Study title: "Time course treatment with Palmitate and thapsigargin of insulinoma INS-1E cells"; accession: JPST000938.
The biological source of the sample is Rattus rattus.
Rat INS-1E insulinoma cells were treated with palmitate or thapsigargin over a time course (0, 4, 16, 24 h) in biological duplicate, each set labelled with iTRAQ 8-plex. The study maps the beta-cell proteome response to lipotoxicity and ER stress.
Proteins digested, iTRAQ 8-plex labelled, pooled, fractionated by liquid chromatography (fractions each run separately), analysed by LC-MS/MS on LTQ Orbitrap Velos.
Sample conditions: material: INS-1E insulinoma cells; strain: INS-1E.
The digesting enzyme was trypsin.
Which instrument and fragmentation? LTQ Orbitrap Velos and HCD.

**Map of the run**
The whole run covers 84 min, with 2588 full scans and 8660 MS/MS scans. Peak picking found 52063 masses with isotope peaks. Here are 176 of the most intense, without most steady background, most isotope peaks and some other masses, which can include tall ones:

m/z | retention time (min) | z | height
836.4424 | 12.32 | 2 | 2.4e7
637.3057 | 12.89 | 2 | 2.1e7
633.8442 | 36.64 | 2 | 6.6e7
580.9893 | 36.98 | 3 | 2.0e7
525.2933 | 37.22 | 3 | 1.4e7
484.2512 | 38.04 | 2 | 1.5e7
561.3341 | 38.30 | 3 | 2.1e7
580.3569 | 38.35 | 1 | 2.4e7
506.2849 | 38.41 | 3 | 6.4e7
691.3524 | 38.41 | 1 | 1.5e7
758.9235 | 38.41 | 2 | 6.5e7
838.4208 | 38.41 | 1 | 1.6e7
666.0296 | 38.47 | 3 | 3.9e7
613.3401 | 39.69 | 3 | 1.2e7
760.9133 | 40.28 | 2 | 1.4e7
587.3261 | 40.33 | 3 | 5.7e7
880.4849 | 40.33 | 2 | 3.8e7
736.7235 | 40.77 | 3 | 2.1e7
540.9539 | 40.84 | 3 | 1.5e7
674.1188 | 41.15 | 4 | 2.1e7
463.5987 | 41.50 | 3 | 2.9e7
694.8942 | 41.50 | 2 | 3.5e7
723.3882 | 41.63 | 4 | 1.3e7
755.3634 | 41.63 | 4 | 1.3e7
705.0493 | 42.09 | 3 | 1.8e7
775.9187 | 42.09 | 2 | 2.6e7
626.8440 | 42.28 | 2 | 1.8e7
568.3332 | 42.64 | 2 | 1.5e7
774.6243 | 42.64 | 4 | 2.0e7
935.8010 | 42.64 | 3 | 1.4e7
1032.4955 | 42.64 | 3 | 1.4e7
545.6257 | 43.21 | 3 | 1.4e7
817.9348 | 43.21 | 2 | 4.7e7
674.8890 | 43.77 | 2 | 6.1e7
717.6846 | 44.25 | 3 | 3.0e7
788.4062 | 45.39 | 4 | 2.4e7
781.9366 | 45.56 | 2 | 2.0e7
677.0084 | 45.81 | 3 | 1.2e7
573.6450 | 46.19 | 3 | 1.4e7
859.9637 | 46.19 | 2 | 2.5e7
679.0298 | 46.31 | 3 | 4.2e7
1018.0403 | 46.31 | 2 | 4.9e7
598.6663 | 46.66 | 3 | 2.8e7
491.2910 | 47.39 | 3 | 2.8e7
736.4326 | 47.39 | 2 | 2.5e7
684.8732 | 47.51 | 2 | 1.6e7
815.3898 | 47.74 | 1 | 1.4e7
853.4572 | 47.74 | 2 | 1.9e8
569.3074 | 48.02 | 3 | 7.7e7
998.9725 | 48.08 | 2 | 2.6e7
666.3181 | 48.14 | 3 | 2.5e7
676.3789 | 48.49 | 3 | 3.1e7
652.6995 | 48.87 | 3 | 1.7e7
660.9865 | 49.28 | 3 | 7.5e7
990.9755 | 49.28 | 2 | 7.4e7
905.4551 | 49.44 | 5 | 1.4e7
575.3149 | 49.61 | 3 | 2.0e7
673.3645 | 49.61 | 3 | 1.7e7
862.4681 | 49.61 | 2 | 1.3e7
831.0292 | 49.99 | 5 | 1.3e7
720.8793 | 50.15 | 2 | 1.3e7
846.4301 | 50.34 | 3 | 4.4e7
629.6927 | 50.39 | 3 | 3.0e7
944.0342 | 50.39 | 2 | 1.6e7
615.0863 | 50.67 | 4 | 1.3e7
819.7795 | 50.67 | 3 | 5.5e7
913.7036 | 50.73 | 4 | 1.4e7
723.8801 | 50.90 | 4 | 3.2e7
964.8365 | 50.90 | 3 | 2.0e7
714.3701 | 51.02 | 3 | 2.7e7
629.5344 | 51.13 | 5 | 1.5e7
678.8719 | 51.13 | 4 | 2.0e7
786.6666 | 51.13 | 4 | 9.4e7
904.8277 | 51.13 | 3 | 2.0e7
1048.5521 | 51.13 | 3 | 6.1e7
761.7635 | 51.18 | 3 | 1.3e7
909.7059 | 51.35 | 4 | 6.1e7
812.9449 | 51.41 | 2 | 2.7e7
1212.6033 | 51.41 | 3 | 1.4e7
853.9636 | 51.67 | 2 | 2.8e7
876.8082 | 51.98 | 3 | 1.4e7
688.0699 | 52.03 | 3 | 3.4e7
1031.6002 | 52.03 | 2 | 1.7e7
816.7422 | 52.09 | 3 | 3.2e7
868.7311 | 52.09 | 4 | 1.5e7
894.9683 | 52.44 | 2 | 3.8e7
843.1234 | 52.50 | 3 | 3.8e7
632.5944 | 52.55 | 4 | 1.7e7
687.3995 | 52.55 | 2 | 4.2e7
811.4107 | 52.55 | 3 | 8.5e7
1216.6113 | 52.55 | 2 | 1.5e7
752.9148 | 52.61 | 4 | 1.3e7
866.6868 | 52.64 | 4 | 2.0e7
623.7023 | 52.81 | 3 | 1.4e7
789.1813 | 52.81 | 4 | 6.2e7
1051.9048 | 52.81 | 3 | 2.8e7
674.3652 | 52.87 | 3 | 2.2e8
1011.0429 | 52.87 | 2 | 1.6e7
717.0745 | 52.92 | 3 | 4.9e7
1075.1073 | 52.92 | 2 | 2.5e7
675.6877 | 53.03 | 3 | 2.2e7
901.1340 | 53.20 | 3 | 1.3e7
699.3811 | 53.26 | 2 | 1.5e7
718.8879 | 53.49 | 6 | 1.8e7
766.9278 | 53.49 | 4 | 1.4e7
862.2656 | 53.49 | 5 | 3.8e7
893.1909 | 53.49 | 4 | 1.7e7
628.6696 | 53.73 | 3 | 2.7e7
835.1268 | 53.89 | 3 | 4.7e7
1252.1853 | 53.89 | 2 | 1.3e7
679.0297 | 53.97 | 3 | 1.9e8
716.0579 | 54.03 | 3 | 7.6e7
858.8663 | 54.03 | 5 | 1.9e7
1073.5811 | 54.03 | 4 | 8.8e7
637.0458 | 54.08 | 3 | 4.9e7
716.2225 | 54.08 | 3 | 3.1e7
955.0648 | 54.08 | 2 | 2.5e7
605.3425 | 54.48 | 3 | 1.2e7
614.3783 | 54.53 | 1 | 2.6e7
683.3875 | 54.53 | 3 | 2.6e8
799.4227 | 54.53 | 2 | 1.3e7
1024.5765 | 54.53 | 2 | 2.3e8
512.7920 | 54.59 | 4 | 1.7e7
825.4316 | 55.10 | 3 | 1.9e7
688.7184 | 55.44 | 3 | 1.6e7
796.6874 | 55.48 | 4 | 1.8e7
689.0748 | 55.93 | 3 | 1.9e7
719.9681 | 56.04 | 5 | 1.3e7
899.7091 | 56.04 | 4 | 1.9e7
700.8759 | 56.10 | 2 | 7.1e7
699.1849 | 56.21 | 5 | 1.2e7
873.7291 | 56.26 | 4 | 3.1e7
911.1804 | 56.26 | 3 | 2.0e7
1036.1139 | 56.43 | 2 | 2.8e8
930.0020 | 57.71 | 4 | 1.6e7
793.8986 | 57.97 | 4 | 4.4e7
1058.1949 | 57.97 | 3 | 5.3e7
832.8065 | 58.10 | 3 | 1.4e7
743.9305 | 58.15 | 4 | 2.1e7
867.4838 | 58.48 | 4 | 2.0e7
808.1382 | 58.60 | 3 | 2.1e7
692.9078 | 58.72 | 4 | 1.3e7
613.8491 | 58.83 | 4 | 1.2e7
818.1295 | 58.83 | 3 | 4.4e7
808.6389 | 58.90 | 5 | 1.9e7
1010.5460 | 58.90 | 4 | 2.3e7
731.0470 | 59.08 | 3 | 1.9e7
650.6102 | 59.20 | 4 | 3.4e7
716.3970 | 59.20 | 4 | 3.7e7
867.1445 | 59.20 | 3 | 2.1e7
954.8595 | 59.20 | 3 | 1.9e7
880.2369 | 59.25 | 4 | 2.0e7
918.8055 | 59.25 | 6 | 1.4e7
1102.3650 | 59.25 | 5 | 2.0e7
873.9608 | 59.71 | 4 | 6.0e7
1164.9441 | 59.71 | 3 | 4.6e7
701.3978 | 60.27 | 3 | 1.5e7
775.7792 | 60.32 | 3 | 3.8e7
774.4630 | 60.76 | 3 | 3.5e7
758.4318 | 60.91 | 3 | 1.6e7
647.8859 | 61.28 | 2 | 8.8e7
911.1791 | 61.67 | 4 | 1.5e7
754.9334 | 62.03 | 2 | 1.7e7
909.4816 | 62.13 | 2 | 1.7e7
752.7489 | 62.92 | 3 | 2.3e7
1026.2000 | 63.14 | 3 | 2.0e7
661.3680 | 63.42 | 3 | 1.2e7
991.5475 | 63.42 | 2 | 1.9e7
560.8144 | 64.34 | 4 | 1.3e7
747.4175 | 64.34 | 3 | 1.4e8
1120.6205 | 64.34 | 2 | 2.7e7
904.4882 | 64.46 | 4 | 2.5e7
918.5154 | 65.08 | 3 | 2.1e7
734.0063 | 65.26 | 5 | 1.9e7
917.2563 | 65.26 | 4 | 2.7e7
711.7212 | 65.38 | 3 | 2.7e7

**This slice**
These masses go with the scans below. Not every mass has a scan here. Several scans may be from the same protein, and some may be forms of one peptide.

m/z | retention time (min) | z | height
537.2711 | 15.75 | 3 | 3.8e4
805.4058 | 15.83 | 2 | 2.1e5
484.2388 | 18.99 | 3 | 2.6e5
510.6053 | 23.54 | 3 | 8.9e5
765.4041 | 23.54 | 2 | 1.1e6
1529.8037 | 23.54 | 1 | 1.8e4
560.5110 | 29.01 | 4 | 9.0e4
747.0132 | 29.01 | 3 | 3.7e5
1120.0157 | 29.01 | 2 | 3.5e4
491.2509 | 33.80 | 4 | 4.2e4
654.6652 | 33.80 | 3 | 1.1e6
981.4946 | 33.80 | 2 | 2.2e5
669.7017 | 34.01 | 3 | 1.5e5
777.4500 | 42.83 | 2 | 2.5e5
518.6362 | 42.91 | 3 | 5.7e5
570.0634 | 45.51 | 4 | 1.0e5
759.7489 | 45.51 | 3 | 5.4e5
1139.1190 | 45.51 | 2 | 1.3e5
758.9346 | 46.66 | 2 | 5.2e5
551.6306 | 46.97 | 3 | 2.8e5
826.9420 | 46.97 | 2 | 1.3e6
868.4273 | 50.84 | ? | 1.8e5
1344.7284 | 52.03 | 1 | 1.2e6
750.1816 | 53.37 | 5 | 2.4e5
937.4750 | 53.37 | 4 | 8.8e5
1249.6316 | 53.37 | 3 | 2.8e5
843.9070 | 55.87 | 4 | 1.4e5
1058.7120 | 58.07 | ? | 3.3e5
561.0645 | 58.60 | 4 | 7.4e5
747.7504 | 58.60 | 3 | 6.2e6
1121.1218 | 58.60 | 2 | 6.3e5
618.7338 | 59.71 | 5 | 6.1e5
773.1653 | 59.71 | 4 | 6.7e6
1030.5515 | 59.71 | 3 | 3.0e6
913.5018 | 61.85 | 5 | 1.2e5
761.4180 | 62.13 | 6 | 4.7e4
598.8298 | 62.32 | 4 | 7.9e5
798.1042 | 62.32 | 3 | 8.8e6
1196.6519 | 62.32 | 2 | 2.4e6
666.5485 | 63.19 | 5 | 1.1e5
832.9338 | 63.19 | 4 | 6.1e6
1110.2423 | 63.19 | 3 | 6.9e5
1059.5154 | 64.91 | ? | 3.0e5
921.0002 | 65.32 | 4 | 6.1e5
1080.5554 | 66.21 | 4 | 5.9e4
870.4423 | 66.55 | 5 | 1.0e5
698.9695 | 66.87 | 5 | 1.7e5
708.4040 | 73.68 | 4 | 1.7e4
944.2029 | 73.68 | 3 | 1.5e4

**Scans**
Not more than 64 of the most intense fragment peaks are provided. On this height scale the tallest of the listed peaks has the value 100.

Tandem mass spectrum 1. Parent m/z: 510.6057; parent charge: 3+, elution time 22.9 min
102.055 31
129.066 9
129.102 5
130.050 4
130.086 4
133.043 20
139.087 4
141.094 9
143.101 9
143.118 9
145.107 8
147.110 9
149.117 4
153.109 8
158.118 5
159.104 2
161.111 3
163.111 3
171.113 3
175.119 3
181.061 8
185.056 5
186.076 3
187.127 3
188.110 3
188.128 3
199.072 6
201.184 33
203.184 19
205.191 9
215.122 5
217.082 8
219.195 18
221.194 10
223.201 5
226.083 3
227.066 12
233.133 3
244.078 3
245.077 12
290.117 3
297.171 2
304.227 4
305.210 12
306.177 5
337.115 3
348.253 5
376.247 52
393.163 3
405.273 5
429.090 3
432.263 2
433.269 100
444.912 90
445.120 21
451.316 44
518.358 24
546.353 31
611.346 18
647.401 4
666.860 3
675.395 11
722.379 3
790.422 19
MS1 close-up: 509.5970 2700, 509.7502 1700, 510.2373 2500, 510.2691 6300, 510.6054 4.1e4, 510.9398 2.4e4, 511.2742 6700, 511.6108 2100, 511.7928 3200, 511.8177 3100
Peptide matches:
1. (itraq8)-AGLEDEC(cam)K(itraq8) (prob. 99%)
Labelled peaks:
- y1, 451.316
- y2, 611.346
- y2^2, 306.177
- b1, 376.247
- b2, 433.269
- b3, 546.353
- b4, 675.395
- b5, 790.422
- y3-H2O, 722.379
- a1, 348.253
- a2, 405.273
- a3, 518.358
- a4, 647.401
- GL-CO internal, 143.118
- GL internal, 171.113
- ED-CO internal, 217.082
- ED-H2O internal, 227.066
- ED internal, 245.077
- Imm-E, 102.055
- Imm-C(cam), 133.043
- intact tag, 305.210

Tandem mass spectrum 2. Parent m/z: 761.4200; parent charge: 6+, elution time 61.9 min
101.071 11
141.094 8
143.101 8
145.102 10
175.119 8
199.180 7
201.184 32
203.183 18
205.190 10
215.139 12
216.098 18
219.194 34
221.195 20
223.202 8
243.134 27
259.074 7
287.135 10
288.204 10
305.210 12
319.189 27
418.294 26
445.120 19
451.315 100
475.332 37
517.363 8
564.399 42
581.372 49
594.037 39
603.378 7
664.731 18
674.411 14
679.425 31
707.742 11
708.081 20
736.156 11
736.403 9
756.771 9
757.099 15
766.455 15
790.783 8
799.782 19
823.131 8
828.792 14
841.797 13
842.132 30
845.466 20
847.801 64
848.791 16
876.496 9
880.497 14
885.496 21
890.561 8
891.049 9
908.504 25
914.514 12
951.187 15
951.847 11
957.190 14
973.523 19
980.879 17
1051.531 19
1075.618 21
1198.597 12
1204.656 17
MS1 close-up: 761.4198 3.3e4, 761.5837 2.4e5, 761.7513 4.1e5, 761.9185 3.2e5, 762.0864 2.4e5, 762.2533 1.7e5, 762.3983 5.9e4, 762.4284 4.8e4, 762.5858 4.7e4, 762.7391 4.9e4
Peptide matches:
1. (itraq8)-IVK(itraq8)PNGEK(itraq8)PDEFESGISQALLELEM(ox)NSDLK(itraq8) (prob. 90%)
Labelled peaks:
- y1, 451.315
- y2, 564.399
- y3, 679.425
- y4, 766.455
- y5, 880.497
- b1, 418.294
- b2, 517.363
- b3^2, 475.332
- SQA internal, 287.135
- Imm-Q, 101.071
- intact tag, 305.210
Further peaks fit a co-eluting peptide: (itraq8)-GQIAFDDFIQGC(cam)IVLQR (3+), giving y1 175.119, b3 603.378, b4 674.411, y7 845.466, y8 973.523, b7 1051.531, b8 1198.597

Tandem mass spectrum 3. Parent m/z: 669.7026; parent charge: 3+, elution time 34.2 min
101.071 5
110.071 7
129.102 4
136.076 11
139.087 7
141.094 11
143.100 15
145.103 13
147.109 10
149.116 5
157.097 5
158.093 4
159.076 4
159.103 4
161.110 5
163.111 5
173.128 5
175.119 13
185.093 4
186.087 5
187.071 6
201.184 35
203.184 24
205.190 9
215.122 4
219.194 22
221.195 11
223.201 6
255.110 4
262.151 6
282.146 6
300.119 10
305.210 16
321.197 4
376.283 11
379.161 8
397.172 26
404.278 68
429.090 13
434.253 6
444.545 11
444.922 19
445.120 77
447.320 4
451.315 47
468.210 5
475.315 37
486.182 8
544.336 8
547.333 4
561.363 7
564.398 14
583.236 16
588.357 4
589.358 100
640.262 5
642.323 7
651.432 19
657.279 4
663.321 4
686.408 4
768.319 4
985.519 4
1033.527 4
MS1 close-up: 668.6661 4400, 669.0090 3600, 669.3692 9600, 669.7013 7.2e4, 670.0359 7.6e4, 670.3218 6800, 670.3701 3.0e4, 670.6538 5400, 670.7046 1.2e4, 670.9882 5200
Peptide matches: unidentified

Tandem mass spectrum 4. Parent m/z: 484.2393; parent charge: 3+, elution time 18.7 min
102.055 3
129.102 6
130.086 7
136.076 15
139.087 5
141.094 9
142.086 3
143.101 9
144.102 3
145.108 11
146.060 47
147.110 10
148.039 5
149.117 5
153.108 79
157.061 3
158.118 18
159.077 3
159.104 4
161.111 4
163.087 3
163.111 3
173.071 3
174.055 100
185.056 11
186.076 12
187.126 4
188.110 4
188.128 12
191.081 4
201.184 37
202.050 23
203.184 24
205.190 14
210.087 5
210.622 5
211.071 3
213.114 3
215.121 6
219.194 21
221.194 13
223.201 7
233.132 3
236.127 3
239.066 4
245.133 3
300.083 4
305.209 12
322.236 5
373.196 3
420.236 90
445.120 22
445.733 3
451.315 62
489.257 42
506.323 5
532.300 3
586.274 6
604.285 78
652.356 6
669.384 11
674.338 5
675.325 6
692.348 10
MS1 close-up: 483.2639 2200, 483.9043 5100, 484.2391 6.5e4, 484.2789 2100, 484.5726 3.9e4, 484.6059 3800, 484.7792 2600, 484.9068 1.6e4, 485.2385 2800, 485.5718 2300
Peptide matches: not identified

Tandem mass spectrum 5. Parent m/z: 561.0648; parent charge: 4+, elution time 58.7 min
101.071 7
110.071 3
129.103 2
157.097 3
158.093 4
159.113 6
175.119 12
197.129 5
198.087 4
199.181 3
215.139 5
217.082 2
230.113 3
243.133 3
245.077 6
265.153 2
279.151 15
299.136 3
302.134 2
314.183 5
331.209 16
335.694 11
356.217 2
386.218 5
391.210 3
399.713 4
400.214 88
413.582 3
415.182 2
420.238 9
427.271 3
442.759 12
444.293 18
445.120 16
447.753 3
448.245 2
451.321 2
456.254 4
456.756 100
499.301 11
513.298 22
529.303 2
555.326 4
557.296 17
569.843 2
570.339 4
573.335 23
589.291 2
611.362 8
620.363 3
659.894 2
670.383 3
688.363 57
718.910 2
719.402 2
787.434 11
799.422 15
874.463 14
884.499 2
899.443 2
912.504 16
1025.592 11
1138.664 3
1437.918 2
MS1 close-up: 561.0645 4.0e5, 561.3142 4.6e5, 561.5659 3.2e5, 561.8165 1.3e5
Peptide matches:
1. (itraq8)-DHLELILTQSVDEIGVR (prob. 99%)
Labelled peaks:
- y1, 175.119
- y3, 331.209
- y4, 444.293
- y5, 573.335
- y6, 688.363
- y7, 787.434
- y8, 874.463
- y16^4, 456.254
- b1, 420.238
- b2, 557.296
- b2^2, 279.151
- b3, 670.383
- b3^2, 335.694
- b4, 799.422
- b4^2, 400.214
- b5, 912.504
- b5^2, 456.756
- b6, 1025.592
- b6^2, 513.298
- b7, 1138.664
- b7^2, 569.843
- b8^2, 620.363
- y1-NH3, 158.093
- y3-NH3, 314.183
- y4-NH3, 427.271
- y5-H2O, 555.326
- b4-H2O^2, 391.210
- b5-H2O^2, 447.753
- b8-H2O^2, 611.362
- b10-H2O^2, 718.910
- b10-NH3^2, 719.402
- a2, 529.303
- GV-CO internal, 129.103
- GV internal, 157.097
- LT-H2O internal, 197.129
- LT internal, 215.139
- DE-CO internal, 217.082
- TQ internal, 230.113
- LE internal, 243.133
- DE internal, 245.077
- SVD internal, 302.134
- LEL internal, 356.217
- DEIG internal, 415.182
- Imm-Q, 101.071
- Imm-H, 110.071

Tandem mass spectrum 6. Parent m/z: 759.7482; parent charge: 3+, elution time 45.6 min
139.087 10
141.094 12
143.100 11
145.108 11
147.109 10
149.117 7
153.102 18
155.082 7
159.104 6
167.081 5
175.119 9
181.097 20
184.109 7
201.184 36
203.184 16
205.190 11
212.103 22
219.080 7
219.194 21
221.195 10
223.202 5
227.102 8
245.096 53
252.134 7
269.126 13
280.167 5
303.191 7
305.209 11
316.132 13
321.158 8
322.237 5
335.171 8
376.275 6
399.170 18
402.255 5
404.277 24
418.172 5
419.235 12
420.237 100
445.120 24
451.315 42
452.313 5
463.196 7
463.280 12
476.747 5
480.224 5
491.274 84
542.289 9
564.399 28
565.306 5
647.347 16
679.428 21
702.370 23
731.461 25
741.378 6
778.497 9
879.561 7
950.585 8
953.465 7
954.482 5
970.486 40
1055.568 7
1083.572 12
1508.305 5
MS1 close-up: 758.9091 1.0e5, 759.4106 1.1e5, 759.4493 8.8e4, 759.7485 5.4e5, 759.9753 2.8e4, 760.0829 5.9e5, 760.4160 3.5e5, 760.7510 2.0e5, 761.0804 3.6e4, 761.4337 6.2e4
Peptide matches:
1. (itraq8)-DAPNGPNLPM(ox)ATVDIK(itraq8) (prob. 99%)
Labelled peaks:
- y1, 451.315
- y2, 564.399
- y3, 679.428
- y4, 778.497
- y6, 950.585
- b1, 420.237
- b2, 491.274
- b4, 702.370
- b7, 970.486
- b8, 1083.572
- b5-H2O, 741.378
- b7-NH3, 953.465
- a2, 463.280
- a8, 1055.568
- GP internal, 155.082
- PN-CO internal, 184.109
- PN internal, 212.103
- M(ox)A internal, 219.080
- PM(ox) internal, 245.096
- PNG internal, 269.126
- PM(ox)A internal, 316.132
- PNGPN internal, 480.224
- intact tag, 305.209
- y1 13C, 452.313
- b7-NH3 13C, 954.482

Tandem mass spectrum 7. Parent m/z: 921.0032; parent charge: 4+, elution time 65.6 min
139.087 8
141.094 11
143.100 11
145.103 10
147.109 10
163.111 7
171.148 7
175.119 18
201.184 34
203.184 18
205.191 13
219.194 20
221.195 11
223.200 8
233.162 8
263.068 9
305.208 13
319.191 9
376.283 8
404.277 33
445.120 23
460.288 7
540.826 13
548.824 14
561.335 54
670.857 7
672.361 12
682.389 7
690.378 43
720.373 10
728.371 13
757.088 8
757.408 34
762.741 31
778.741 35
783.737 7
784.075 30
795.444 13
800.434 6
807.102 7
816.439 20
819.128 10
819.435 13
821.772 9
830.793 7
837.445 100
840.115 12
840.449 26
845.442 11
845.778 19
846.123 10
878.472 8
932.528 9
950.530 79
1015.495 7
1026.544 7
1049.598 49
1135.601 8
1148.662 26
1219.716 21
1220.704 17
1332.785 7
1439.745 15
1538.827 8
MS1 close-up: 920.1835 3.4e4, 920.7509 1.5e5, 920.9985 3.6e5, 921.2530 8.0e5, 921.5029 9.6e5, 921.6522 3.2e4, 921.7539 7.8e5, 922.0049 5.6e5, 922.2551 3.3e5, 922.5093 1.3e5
Peptide matches: not identified

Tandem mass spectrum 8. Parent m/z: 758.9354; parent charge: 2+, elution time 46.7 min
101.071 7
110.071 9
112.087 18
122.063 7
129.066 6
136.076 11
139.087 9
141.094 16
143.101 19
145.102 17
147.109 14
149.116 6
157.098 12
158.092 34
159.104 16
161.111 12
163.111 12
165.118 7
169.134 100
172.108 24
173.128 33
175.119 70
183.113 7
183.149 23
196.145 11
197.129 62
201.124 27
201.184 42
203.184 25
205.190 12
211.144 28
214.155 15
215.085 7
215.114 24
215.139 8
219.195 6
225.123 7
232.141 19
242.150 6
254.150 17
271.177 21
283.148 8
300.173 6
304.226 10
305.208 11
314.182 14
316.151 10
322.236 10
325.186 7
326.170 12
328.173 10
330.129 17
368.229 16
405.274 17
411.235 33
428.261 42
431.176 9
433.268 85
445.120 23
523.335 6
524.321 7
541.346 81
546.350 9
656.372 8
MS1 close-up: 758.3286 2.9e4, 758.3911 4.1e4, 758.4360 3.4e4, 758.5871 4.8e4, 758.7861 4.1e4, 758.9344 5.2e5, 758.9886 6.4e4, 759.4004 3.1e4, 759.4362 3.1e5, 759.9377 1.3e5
Peptide matches: not identified

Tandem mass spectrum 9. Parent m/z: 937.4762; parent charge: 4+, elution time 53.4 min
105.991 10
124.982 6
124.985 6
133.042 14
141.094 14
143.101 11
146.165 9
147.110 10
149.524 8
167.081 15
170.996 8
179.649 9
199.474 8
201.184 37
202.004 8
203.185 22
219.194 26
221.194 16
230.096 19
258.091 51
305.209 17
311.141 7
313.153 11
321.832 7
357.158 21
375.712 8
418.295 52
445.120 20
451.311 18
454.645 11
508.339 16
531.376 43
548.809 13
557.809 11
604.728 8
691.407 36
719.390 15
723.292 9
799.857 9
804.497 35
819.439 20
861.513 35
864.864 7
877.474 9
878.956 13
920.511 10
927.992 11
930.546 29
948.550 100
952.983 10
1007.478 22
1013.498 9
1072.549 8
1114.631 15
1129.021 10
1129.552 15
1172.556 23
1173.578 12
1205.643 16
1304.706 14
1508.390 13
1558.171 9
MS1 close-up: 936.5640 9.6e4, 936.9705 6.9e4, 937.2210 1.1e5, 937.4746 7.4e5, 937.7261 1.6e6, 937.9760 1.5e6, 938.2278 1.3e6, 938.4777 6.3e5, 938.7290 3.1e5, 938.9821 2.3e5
Peptide matches:
1. (itraq8)-LIC(cam)LGSPC(cam)VVSGSVC(cam)TDAELSEDRTVEGK(itraq8) (prob. 99%)
Labelled peaks:
- y1, 451.311
- y2, 508.339
- y10^2, 719.390
- y12^2, 819.439
- y15^2, 1007.478
- y18^2, 1129.021
- y19^2, 1172.556
- b1, 418.295
- b2, 531.376
- b3, 691.407
- b4, 804.497
- b5, 861.513
- b6, 948.550
- b8, 1205.643
- b9, 1304.706
- b6-H2O, 930.546
- PC(cam)-CO internal, 230.096
- PC(cam) internal, 258.091
- PC(cam)V internal, 357.158
- Imm-C(cam), 133.042
- intact tag, 305.209

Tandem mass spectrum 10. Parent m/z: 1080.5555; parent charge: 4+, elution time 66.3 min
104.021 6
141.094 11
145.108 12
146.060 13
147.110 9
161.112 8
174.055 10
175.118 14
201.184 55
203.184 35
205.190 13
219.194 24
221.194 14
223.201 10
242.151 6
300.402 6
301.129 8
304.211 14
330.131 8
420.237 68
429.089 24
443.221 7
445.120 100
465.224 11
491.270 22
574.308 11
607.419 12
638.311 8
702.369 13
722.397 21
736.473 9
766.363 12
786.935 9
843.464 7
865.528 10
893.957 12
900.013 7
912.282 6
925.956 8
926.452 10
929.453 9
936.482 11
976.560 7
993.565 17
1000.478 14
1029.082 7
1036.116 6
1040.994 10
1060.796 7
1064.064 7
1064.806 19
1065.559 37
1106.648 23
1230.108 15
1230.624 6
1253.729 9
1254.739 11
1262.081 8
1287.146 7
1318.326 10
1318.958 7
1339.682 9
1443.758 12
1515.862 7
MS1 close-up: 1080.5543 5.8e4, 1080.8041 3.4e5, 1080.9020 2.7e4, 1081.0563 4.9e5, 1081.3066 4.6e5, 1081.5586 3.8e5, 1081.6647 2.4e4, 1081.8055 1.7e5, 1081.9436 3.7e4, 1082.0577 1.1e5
Peptide matches:
1. (itraq8)-DAM(ox)QYASESK(itraq8)DTELAEELLQWFLQEEK(itraq8)R picked at isotope +3 (prob. 55%)
2. (itraq8)-DAM(ox)QYASESK(itraq8)DTELAEELLQ(deam)WFLQEEK(itraq8)R picked at isotope +2 (prob. 45%)
The 1 Da shift has two readings: isotope or deamidation.
Labelled peaks, taking the likeliest candidate:
- y1, 175.118
- y2, 607.419
- y2^2, 304.211
- y3, 736.473
- y4, 865.528
- y5, 993.565
- y6, 1106.648
- y7, 1253.729
- b1, 420.237
- b2, 491.270
- b3, 638.311
- b4, 766.363
- b5, 929.453
- b6, 1000.478
- b11^2, 925.956
- b13^2, 1040.994
- b17^2, 1262.081
- y5-NH3, 976.560
- b3-CH4SO, 574.308
- b4-CH4SO, 702.369
- b6-CH4SO, 936.482
- AEE internal, 330.131
- b11^2 13C, 926.452
- y7 13C, 1254.739

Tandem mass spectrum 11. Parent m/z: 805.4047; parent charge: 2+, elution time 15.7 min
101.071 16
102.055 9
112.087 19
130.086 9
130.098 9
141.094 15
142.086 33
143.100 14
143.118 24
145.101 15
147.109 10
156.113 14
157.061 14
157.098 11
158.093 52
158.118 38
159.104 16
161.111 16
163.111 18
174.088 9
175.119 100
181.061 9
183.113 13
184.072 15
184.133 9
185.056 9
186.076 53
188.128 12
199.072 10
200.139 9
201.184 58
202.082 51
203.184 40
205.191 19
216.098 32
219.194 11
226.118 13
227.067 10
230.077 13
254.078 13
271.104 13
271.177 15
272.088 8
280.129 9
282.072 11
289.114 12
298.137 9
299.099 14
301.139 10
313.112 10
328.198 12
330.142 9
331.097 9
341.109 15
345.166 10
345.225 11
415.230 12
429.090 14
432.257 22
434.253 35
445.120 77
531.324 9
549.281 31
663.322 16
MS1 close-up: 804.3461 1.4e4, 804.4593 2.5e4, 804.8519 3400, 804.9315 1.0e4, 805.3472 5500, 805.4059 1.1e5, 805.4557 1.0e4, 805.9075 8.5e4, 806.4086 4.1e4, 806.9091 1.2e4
Peptide matches:
1. (itraq8)-EDNSNSQVSGLR (prob. 99%)
Labelled peaks:
- y1, 175.119
- y3, 345.225
- y4, 432.257
- y5, 531.324
- b1, 434.253
- b2, 549.281
- b3, 663.322
- y1-NH3, 158.093
- y2-NH3, 271.177
- y3-NH3, 328.198
- y4-NH3, 415.230
- SNS-H2O internal, 271.104
- SNS internal, 289.114
- NSQ internal, 330.142
- Imm-Q, 101.071
- Imm-E, 102.055
- Imm-R-NH3, 112.087

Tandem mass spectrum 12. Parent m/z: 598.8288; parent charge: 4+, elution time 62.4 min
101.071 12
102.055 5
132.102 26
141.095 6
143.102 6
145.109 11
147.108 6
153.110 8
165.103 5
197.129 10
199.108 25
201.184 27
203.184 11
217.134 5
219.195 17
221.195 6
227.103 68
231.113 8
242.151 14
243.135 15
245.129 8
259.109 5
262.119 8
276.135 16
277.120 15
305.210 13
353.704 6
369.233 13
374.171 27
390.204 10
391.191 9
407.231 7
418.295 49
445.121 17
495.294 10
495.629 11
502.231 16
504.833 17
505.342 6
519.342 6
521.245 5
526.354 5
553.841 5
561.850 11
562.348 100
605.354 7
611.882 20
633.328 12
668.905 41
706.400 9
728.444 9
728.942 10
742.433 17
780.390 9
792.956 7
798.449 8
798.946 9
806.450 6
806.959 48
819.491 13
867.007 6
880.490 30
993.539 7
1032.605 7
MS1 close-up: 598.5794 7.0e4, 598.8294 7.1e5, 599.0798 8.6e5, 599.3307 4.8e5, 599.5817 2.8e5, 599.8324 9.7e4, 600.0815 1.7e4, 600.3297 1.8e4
Peptide matches:
1. (itraq8)-LTGK(itraq8)DVNFEFPEFQL (prob. 99%)
Labelled peaks:
- y1, 132.102
- y3, 407.231
- y5, 633.328
- y6, 780.390
- b1, 418.295
- b2, 519.342
- b4^2, 504.833
- b5^2, 562.348
- b6^2, 611.882
- b7^2, 668.905
- b8^2, 742.433
- b9^2, 806.959
- b10^2, 880.490
- b12^2, 993.539
- y2-H2O, 242.151
- y2-NH3, 243.135
- y3-NH3, 390.204
- b9-NH3^2, 798.449
- PE-CO internal, 199.108
- FP-CO internal, 217.134
- PE internal, 227.103
- FP internal, 245.129
- FE-H2O internal, 259.109
- NF internal, 262.119
- FQ internal, 276.135
- FE internal, 277.120
- EFP internal, 374.171
- PEFQ internal, 502.231
- FEFP internal, 521.245
- GK(itraq8)D internal, 605.354
- TGK(itraq8)D internal, 706.400
- Imm-Q, 101.071
- Imm-E, 102.055
- intact tag, 305.210
- b4^2 13C, 505.342
- b9-NH3^2 13C, 798.946

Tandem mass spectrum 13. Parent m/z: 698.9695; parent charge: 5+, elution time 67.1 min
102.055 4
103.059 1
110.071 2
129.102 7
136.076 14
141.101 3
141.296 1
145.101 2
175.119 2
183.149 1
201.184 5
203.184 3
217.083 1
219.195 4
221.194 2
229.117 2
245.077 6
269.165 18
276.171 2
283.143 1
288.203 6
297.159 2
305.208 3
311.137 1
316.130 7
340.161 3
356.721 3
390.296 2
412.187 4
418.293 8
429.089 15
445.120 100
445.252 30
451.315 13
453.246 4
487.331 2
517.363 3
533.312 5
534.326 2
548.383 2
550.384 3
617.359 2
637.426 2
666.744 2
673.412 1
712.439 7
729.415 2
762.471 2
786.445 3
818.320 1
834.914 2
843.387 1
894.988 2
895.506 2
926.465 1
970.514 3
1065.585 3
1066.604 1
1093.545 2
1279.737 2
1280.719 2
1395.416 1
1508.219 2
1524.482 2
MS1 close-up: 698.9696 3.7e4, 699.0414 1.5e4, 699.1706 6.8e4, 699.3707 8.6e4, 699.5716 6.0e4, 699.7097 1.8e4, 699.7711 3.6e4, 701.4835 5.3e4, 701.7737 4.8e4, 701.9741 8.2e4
Peptide matches:
1. (itraq8)-IVSSASTDLQDYTYYFVPAPW(diox)LSVK(itraq8) (prob. 35%)
Labelled peaks:
- y1, 451.315
- y2, 550.384
- y3, 637.426
- y6^2, 533.312
- y8^2, 617.359
- b1, 418.293
- b2, 517.363
- b5, 762.471
- b8, 1065.585
- y12-NH3^2, 894.988
- b4-H2O, 673.412
- a1, 390.296
- Imm-Y, 136.076
- intact tag, 305.208
- b8 13C, 1066.604

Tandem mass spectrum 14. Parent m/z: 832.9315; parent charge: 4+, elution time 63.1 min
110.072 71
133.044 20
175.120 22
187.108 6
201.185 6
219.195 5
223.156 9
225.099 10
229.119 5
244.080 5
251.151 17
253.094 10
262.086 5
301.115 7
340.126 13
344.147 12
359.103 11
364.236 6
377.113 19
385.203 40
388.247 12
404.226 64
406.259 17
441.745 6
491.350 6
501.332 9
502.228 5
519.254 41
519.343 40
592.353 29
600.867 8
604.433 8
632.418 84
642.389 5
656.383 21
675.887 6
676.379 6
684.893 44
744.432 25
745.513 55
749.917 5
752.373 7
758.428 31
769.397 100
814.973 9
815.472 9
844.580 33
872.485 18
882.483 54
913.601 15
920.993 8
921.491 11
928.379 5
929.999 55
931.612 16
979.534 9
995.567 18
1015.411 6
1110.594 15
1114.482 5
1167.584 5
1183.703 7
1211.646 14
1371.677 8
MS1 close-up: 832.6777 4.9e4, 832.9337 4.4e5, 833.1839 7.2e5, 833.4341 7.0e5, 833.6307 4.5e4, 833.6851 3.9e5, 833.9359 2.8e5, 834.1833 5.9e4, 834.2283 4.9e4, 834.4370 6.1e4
Peptide matches:
1. (itraq8)-TLLIVSHDQGFLDDVC(cam)TDIIHLDTQR (prob. 99%)
Labelled peaks:
- y1, 175.120
- y3, 404.226
- y4, 519.254
- y6, 769.397
- y6^2, 385.203
- y7, 882.483
- y7^2, 441.745
- y8, 995.567
- y9, 1110.594
- y10, 1211.646
- y11, 1371.677
- b1, 406.259
- b2, 519.343
- b4, 745.513
- b5, 844.580
- b6, 931.612
- b8, 1183.703
- b8^2, 592.353
- b9^2, 656.383
- b10^2, 684.893
- b11^2, 758.428
- b12^2, 814.973
- b13^2, 872.485
- b14^2, 929.999
- b15^2, 979.534
- b18^2, 1167.584
- y4-NH3, 502.228
- y6-NH3, 752.373
- b2-H2O, 501.332
- b6-H2O, 913.601
- b10-H2O^2, 675.887
- b10-NH3^2, 676.379
- b11-NH3^2, 749.917
- b14-H2O^2, 920.993
- b14-NH3^2, 921.491
- a2, 491.350
- a3, 604.433
- VS internal, 187.108
- IH-CO internal, 223.156
- SH internal, 225.099
- LD internal, 229.119
- C(cam)T-H2O internal, 244.080
- IH internal, 251.151
- HD internal, 253.094
- C(cam)T internal, 262.086
- DQG internal, 301.115
- SHD internal, 340.126
- LDD internal, 344.147
- C(cam)TD-H2O internal, 359.103
- IIH internal, 364.236
- C(cam)TD internal, 377.113
- Imm-H, 110.072
- Imm-C(cam), 133.044
- b12^2 13C, 815.472

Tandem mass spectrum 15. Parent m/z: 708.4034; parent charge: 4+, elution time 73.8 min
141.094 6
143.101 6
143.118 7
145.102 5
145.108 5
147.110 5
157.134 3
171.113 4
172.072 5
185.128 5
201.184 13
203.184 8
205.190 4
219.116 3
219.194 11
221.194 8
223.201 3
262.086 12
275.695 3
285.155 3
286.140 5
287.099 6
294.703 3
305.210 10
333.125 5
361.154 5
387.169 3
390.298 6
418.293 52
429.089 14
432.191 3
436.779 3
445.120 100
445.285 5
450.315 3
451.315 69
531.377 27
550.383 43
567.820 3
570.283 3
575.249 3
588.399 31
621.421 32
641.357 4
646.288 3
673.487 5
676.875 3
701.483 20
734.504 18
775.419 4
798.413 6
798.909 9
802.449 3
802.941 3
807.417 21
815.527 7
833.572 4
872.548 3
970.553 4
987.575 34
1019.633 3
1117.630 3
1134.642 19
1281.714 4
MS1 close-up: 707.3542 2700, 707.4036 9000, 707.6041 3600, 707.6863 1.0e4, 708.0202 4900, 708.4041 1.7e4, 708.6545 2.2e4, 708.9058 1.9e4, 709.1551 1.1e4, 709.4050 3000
Peptide matches:
1. (itraq8)-IIGINGDFFANM(ox)VVDAVLAVK(itraq8) (prob. 99%)
Labelled peaks:
- y1, 451.315
- y2, 550.383
- y2^2, 275.695
- y3, 621.421
- y4, 734.504
- y5, 833.572
- y7, 1019.633
- b1, 418.293
- b2, 531.377
- b3, 588.399
- b4, 701.483
- b5, 815.527
- b6, 872.548
- b7, 987.575
- b8, 1134.642
- b9, 1281.714
- b7-NH3, 970.553
- a1, 390.298
- a4, 673.487
- IG-CO internal, 143.118
- LA-CO internal, 157.134
- IG internal, 171.113
- NG internal, 172.072
- LA internal, 185.128
- NM(ox) internal, 262.086
- GIN internal, 285.155
- VDA internal, 286.140
- NGD internal, 287.099
- ANM(ox) internal, 333.125
- NM(ox)V internal, 361.154
- ANM(ox)V internal, 432.191
- intact tag, 305.210

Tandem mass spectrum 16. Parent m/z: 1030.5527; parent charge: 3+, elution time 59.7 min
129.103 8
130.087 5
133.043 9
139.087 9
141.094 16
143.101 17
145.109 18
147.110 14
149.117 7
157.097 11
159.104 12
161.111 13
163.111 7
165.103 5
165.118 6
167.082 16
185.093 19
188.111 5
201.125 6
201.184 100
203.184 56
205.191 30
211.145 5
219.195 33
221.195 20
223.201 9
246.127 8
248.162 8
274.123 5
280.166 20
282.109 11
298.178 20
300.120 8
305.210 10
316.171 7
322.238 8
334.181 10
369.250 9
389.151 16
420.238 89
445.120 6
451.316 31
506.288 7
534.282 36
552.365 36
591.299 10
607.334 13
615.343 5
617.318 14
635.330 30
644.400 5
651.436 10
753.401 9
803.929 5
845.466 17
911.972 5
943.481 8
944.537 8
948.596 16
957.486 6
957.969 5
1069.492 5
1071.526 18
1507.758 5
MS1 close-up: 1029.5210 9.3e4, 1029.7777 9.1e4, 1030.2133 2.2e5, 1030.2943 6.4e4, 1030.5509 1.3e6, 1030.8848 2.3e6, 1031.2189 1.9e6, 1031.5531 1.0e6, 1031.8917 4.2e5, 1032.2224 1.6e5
Peptide matches:
1. (itraq8)-DNTPLVERFETFC(cam)LDPSLVTK(itraq8) (prob. 99%)
Labelled peaks:
- y1, 451.316
- y2, 552.365
- y3, 651.436
- y6, 948.596
- b1, 420.238
- b2, 534.282
- b3, 635.330
- b5, 845.466
- b6, 944.537
- b8^2, 615.343
- b10^2, 753.401
- b11^2, 803.929
- b13^2, 957.486
- b15^2, 1071.526
- b3-H2O, 617.318
- a2, 506.288
- a3, 607.334
- PSL-H2O internal, 280.166
- DPS-H2O internal, 282.109
- PSL internal, 298.178
- DPS internal, 300.120
- C(cam)LD internal, 389.151
- Imm-C(cam), 133.043
- intact tag, 305.210

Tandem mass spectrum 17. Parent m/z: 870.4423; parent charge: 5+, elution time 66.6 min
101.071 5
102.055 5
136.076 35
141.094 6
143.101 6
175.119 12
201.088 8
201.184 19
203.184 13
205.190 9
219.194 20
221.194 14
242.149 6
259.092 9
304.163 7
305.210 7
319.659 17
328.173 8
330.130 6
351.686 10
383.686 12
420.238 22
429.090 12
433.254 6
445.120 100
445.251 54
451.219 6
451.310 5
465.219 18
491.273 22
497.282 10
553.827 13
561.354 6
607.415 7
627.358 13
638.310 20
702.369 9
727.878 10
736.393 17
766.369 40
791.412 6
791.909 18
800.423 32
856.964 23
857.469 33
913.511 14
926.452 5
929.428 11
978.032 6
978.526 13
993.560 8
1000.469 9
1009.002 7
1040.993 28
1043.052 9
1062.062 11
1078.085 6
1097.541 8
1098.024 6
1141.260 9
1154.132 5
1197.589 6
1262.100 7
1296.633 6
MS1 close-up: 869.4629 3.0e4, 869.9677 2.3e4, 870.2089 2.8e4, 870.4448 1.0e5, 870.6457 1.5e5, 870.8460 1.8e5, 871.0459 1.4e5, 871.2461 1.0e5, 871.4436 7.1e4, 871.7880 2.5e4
Peptide matches:
1. (itraq8)-DAM(ox)QYASESK(itraq8)DTELAEELLQW(diox)FLQEEK(itraq8)R (prob. 90%)
Labelled peaks:
- y1, 175.119
- y2, 607.415
- y4^2, 433.254
- y5, 993.560
- y5^2, 497.282
- y6^2, 553.827
- y7^2, 627.358
- y8^2, 736.393
- y9^2, 800.423
- y10^2, 856.964
- y11^2, 913.511
- y12^2, 978.032
- b1, 420.238
- b2, 491.273
- b3, 638.310
- b4, 766.369
- b5, 929.428
- b6, 1000.469
- b13^2, 1040.993
- b14^2, 1097.541
- b16^2, 1197.589
- b17^2, 1262.100
- y8-NH3^2, 727.878
- y9-H2O^2, 791.412
- y9-NH3^2, 791.909
- b4-CH4SO, 702.369
- AE internal, 201.088
- LQ internal, 242.149
- EE internal, 259.092
- AEE internal, 330.130
- Imm-Q, 101.071
- Imm-E, 102.055
- Imm-Y, 136.076
- intact tag, 305.210
- y10^2 13C, 857.469
- y12^2 13C, 978.526
- b14^2 13C, 1098.024

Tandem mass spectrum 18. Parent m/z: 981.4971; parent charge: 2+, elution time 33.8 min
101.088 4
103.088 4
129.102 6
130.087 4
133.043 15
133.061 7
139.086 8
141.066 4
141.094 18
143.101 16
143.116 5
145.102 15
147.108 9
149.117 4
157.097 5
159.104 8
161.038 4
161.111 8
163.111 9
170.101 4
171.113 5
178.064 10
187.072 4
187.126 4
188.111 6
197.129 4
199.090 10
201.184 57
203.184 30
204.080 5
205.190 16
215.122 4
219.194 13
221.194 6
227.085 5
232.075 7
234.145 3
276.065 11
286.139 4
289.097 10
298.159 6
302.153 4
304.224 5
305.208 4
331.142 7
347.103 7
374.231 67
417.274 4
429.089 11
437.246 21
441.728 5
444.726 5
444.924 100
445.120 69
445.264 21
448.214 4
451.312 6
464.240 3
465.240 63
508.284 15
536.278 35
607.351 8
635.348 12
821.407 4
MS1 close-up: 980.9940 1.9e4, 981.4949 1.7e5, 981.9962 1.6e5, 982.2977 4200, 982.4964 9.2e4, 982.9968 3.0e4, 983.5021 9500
Peptide matches:
1. (itraq8)-C(cam)AVADC(cam)QLSDSK(itraq8) (prob. 90%)
Labelled peaks:
- y1, 451.312
- b1, 465.240
- b2, 536.278
- b3, 635.348
- b5, 821.407
- a1, 437.246
- a2, 508.284
- a3, 607.351
- Imm-C(cam), 133.043
- intact tag, 305.208

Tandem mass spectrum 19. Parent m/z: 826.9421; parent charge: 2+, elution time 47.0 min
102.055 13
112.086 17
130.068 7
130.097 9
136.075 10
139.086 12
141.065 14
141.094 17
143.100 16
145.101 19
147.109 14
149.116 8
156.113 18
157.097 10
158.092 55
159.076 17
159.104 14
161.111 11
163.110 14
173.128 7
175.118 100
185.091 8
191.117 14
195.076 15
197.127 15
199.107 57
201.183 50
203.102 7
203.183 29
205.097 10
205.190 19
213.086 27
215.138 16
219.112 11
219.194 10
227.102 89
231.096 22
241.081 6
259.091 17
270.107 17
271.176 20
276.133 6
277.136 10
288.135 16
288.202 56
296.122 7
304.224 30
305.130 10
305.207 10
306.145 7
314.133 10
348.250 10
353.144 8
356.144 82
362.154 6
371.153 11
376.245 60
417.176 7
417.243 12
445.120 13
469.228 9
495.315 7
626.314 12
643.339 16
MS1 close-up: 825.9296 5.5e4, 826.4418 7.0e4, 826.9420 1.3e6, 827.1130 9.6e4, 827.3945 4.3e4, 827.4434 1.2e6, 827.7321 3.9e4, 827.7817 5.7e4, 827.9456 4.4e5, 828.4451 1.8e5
Peptide matches:
1. (itraq8)-AFGTETVPEELR (prob. 90%)
Labelled peaks:
- y1, 175.118
- y2, 288.202
- y3, 417.243
- y5, 643.339
- b1, 376.245
- y1-NH3, 158.092
- y2-NH3, 271.176
- y5-NH3, 626.314
- a1, 348.250
- FGT-H2O internal, 288.135
- FGT internal, 306.145
- PEE internal, 356.144
- PEEL internal, 469.228
- Imm-E, 102.055
- Imm-R-NH3, 112.086
- intact tag, 305.207

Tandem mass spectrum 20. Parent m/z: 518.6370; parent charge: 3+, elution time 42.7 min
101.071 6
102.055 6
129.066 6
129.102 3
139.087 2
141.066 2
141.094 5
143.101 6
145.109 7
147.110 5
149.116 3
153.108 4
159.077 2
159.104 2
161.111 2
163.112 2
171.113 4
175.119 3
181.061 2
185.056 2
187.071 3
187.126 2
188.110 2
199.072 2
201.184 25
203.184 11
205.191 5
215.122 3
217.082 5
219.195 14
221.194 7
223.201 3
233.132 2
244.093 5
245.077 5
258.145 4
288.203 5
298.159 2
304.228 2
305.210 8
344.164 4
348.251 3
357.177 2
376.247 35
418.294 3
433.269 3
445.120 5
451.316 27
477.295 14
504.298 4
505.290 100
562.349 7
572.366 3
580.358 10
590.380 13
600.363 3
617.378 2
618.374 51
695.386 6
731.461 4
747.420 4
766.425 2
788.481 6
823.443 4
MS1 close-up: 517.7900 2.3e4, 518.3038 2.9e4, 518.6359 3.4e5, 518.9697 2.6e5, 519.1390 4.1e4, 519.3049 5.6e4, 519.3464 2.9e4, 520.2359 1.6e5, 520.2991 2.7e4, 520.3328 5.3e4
Peptide matches:
1. (itraq8)-AELLGADEK(itraq8) (prob. 99%)
Labelled peaks:
- y1, 451.316
- y2, 580.358
- y3, 695.386
- y4, 766.425
- y5, 823.443
- b1, 376.247
- b2, 505.290
- b3, 618.374
- b4, 731.461
- b5, 788.481
- y2-H2O, 562.349
- b3-H2O, 600.363
- a1, 348.251
- a2, 477.295
- a3, 590.380
- GA-CO internal, 101.071
- GA internal, 129.066
- AD-CO internal, 159.077
- LG internal, 171.113
- AD internal, 187.071
- DE-CO internal, 217.082
- GAD internal, 244.093
- DE internal, 245.077
- LGAD internal, 357.177
- Imm-E, 102.055
- intact tag, 305.210

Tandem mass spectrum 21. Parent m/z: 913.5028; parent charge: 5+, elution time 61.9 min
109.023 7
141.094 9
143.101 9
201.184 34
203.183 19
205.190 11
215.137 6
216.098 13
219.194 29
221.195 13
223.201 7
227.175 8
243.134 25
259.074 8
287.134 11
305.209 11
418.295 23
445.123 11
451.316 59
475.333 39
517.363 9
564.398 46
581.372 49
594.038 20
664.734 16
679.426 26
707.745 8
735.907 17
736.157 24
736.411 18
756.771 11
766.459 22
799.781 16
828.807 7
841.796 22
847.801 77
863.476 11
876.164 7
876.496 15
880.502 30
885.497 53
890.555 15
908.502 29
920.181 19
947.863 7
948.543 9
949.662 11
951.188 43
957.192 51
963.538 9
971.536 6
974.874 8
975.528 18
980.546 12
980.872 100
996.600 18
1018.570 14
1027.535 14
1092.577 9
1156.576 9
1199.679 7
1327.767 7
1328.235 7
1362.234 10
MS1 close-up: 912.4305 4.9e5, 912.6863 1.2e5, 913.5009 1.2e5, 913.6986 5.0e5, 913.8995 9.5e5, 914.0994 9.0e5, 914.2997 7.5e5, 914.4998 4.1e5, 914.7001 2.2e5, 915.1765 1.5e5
The same neutral mass as scan 2, at another charge and at about the same time. The peaks in common include that scan's b1, b2, b3^2, y1, y2, y3, y4 and y5.
Peptide matches:
1. (itraq8)-IVK(itraq8)PNGEK(itraq8)PDEFESGISQALLELEM(ox)NSDLK(itraq8) (prob. 90%)
Labelled peaks:
- y1, 451.316
- y2, 564.398
- y3, 679.426
- y4, 766.459
- y5, 880.502
- y6, 1027.535
- y7, 1156.576
- b1, 418.295
- b2, 517.363
- b3, 949.662
- b3^2, 475.333
- b19^3, 980.546
- y5-NH3, 863.476
- y6-CH4SO, 963.538
- y7-CH4SO, 1092.577
- SQA internal, 287.134
- intact tag, 305.209

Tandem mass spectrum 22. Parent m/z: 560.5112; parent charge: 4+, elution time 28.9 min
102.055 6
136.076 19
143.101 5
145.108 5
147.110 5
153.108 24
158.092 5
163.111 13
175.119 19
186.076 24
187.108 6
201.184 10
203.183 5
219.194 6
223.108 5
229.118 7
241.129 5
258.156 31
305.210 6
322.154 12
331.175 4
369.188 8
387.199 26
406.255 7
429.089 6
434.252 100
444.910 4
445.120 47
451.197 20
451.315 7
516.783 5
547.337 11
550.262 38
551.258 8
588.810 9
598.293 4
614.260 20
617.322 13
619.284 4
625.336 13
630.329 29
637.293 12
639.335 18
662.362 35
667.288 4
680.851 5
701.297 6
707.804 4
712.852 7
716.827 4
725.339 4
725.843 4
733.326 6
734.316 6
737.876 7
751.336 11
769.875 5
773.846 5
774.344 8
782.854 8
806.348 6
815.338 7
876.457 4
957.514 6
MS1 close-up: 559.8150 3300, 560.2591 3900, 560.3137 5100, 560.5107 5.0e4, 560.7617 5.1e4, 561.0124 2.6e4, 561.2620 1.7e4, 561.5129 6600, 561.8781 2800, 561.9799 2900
Peptide matches:
1. (itraq8)-EIDVDRSGTM(ox)NSYEM(ox)R (prob. 99%)
Labelled peaks:
- y1, 175.119
- y2, 322.154
- y3, 451.197
- y4, 614.260
- y5, 701.297
- y6, 815.338
- b1, 434.252
- b2, 547.337
- b3, 662.362
- b5, 876.457
- b6^2, 516.783
- b8^2, 588.810
- b9^2, 639.335
- b10^2, 712.852
- b11^2, 769.875
- y1-NH3, 158.092
- y2-CH4SO, 258.156
- y3-CH4SO, 387.199
- y4-CH4SO, 550.262
- y5-CH4SO, 637.293
- y6-CH4SO, 751.336
- b9-H2O^2, 630.329
- a1, 406.255
- ID internal, 229.118
- Imm-E, 102.055
- Imm-Y, 136.076
- intact tag, 305.210
- y4-CH4SO 13C, 551.258

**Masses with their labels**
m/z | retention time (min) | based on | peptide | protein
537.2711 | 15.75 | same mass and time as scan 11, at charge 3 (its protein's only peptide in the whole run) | (itraq8)-EDNSNSQVSGLR | Efcab14 (rests on one peptide)
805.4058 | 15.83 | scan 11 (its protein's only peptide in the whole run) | (itraq8)-EDNSNSQVSGLR | Efcab14 (rests on one peptide)
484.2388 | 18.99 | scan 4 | unlabelled | -
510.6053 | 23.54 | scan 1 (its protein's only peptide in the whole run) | (itraq8)-AGLEDEC(cam)K(itraq8) | Mia3 (rests on one peptide)
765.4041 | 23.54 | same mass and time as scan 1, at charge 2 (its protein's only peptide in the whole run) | (itraq8)-AGLEDEC(cam)K(itraq8) | Mia3 (rests on one peptide)
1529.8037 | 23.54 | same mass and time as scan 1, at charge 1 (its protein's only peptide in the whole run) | (itraq8)-AGLEDEC(cam)K(itraq8) | Mia3 (rests on one peptide)
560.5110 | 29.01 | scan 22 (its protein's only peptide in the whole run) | (itraq8)-EIDVDRSGTM(ox)NSYEM(ox)R | Capn2 (rests on one peptide)
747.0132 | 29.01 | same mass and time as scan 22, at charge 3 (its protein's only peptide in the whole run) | (itraq8)-EIDVDRSGTM(ox)NSYEM(ox)R | Capn2 (rests on one peptide)
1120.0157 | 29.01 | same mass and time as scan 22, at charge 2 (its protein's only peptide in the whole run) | (itraq8)-EIDVDRSGTM(ox)NSYEM(ox)R | Capn2 (rests on one peptide)
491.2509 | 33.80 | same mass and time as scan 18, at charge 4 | (itraq8)-C(cam)AVADC(cam)QLSDSK(itraq8) | Fam135a
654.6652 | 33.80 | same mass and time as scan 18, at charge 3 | (itraq8)-C(cam)AVADC(cam)QLSDSK(itraq8) | Fam135a
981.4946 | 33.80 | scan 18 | (itraq8)-C(cam)AVADC(cam)QLSDSK(itraq8) | Fam135a
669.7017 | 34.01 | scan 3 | unlabelled | -
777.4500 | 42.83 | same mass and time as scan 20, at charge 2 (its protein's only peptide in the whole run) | (itraq8)-AELLGADEK(itraq8) | Slc29a2 (rests on one peptide)
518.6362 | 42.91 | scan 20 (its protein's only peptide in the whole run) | (itraq8)-AELLGADEK(itraq8) | Slc29a2 (rests on one peptide)
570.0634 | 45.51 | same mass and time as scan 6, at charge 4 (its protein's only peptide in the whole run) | (itraq8)-DAPNGPNLPM(ox)ATVDIK(itraq8) | Wasl (rests on one peptide)
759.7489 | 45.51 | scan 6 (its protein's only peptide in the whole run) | (itraq8)-DAPNGPNLPM(ox)ATVDIK(itraq8) | Wasl (rests on one peptide)
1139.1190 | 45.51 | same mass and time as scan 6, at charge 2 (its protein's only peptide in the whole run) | (itraq8)-DAPNGPNLPM(ox)ATVDIK(itraq8) | Wasl (rests on one peptide)
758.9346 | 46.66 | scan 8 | unlabelled | -
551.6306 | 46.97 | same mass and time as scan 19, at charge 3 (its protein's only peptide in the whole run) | (itraq8)-AFGTETVPEELR | Camsap2 (rests on one peptide)
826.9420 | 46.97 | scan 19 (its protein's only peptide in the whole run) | (itraq8)-AFGTETVPEELR | Camsap2 (rests on one peptide)
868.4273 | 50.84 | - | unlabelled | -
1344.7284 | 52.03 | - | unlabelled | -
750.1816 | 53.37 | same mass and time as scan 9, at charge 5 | (itraq8)-LIC(cam)LGSPC(cam)VVSGSVC(cam)TDAELSEDRTVEGK(itraq8) | Fam135a
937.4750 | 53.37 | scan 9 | (itraq8)-LIC(cam)LGSPC(cam)VVSGSVC(cam)TDAELSEDRTVEGK(itraq8) | Fam135a
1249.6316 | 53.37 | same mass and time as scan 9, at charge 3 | (itraq8)-LIC(cam)LGSPC(cam)VVSGSVC(cam)TDAELSEDRTVEGK(itraq8) | Fam135a
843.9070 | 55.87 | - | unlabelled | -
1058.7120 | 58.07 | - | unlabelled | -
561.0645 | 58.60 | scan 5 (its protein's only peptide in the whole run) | (itraq8)-DHLELILTQSVDEIGVR | Mrpl9 (rests on one peptide)
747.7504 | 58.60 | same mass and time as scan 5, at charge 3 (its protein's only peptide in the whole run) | (itraq8)-DHLELILTQSVDEIGVR | Mrpl9 (rests on one peptide)
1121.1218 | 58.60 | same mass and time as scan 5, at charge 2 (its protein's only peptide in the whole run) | (itraq8)-DHLELILTQSVDEIGVR | Mrpl9 (rests on one peptide)
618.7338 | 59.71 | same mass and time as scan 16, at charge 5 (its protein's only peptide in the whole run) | (itraq8)-DNTPLVERFETFC(cam)LDPSLVTK(itraq8) | Srp68 (rests on one peptide)
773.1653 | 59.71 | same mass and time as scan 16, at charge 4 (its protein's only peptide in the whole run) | (itraq8)-DNTPLVERFETFC(cam)LDPSLVTK(itraq8) | Srp68 (rests on one peptide)
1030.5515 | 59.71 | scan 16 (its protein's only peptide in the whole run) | (itraq8)-DNTPLVERFETFC(cam)LDPSLVTK(itraq8) | Srp68 (rests on one peptide)
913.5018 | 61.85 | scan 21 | (itraq8)-IVK(itraq8)PNGEK(itraq8)PDEFESGISQALLELEM(ox)NSDLK(itraq8) | Rps7
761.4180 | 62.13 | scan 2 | (itraq8)-IVK(itraq8)PNGEK(itraq8)PDEFESGISQALLELEM(ox)NSDLK(itraq8) | Rps7
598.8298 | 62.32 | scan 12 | (itraq8)-LTGK(itraq8)DVNFEFPEFQL | Rps7
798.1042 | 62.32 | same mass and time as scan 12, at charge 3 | (itraq8)-LTGK(itraq8)DVNFEFPEFQL | Rps7
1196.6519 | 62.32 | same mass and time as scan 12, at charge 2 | (itraq8)-LTGK(itraq8)DVNFEFPEFQL | Rps7
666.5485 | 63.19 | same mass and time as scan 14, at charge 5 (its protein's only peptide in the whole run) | (itraq8)-TLLIVSHDQGFLDDVC(cam)TDIIHLDTQR | Abcf1 (rests on one peptide)
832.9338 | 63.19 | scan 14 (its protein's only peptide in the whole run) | (itraq8)-TLLIVSHDQGFLDDVC(cam)TDIIHLDTQR | Abcf1 (rests on one peptide)
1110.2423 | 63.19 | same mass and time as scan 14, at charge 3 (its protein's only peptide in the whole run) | (itraq8)-TLLIVSHDQGFLDDVC(cam)TDIIHLDTQR | Abcf1 (rests on one peptide)
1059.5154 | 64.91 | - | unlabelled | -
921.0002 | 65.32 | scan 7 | unlabelled | -
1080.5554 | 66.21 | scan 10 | (itraq8)-DAM(ox)QYASESK(itraq8)DTELAEELLQWFLQEEK(itraq8)R picked at isotope +3 (uncertain) | Cltc
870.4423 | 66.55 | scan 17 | (itraq8)-DAM(ox)QYASESK(itraq8)DTELAEELLQW(diox)FLQEEK(itraq8)R | Cltc
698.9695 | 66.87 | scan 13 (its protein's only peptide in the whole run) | (itraq8)-IVSSASTDLQDYTYYFVPAPW(diox)LSVK(itraq8) (only a guess) | Ap2a1, if the peptide is right (rests on one peptide)
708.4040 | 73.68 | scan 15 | (itraq8)-IIGINGDFFANM(ox)VVDAVLAVK(itraq8) | Tcp1
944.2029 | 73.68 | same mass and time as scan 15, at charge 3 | (itraq8)-IIGINGDFFANM(ox)VVDAVLAVK(itraq8) | Tcp1

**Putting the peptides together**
- Scans 2, 12 and 21: 2 peptides of Small ribosomal subunit protein eS7 (Rps7, P62083, Rattus norvegicus). These scans cover residues 8-37 and 180-194 of its 194 residues.
- Scans 9 and 18: 2 peptides of Family with sequence similarity 135, member A (Fam135a, A0A8I5ZQV8, Rattus norvegicus). These scans cover residues 885-896 and 999-1027 of its 1540 residues.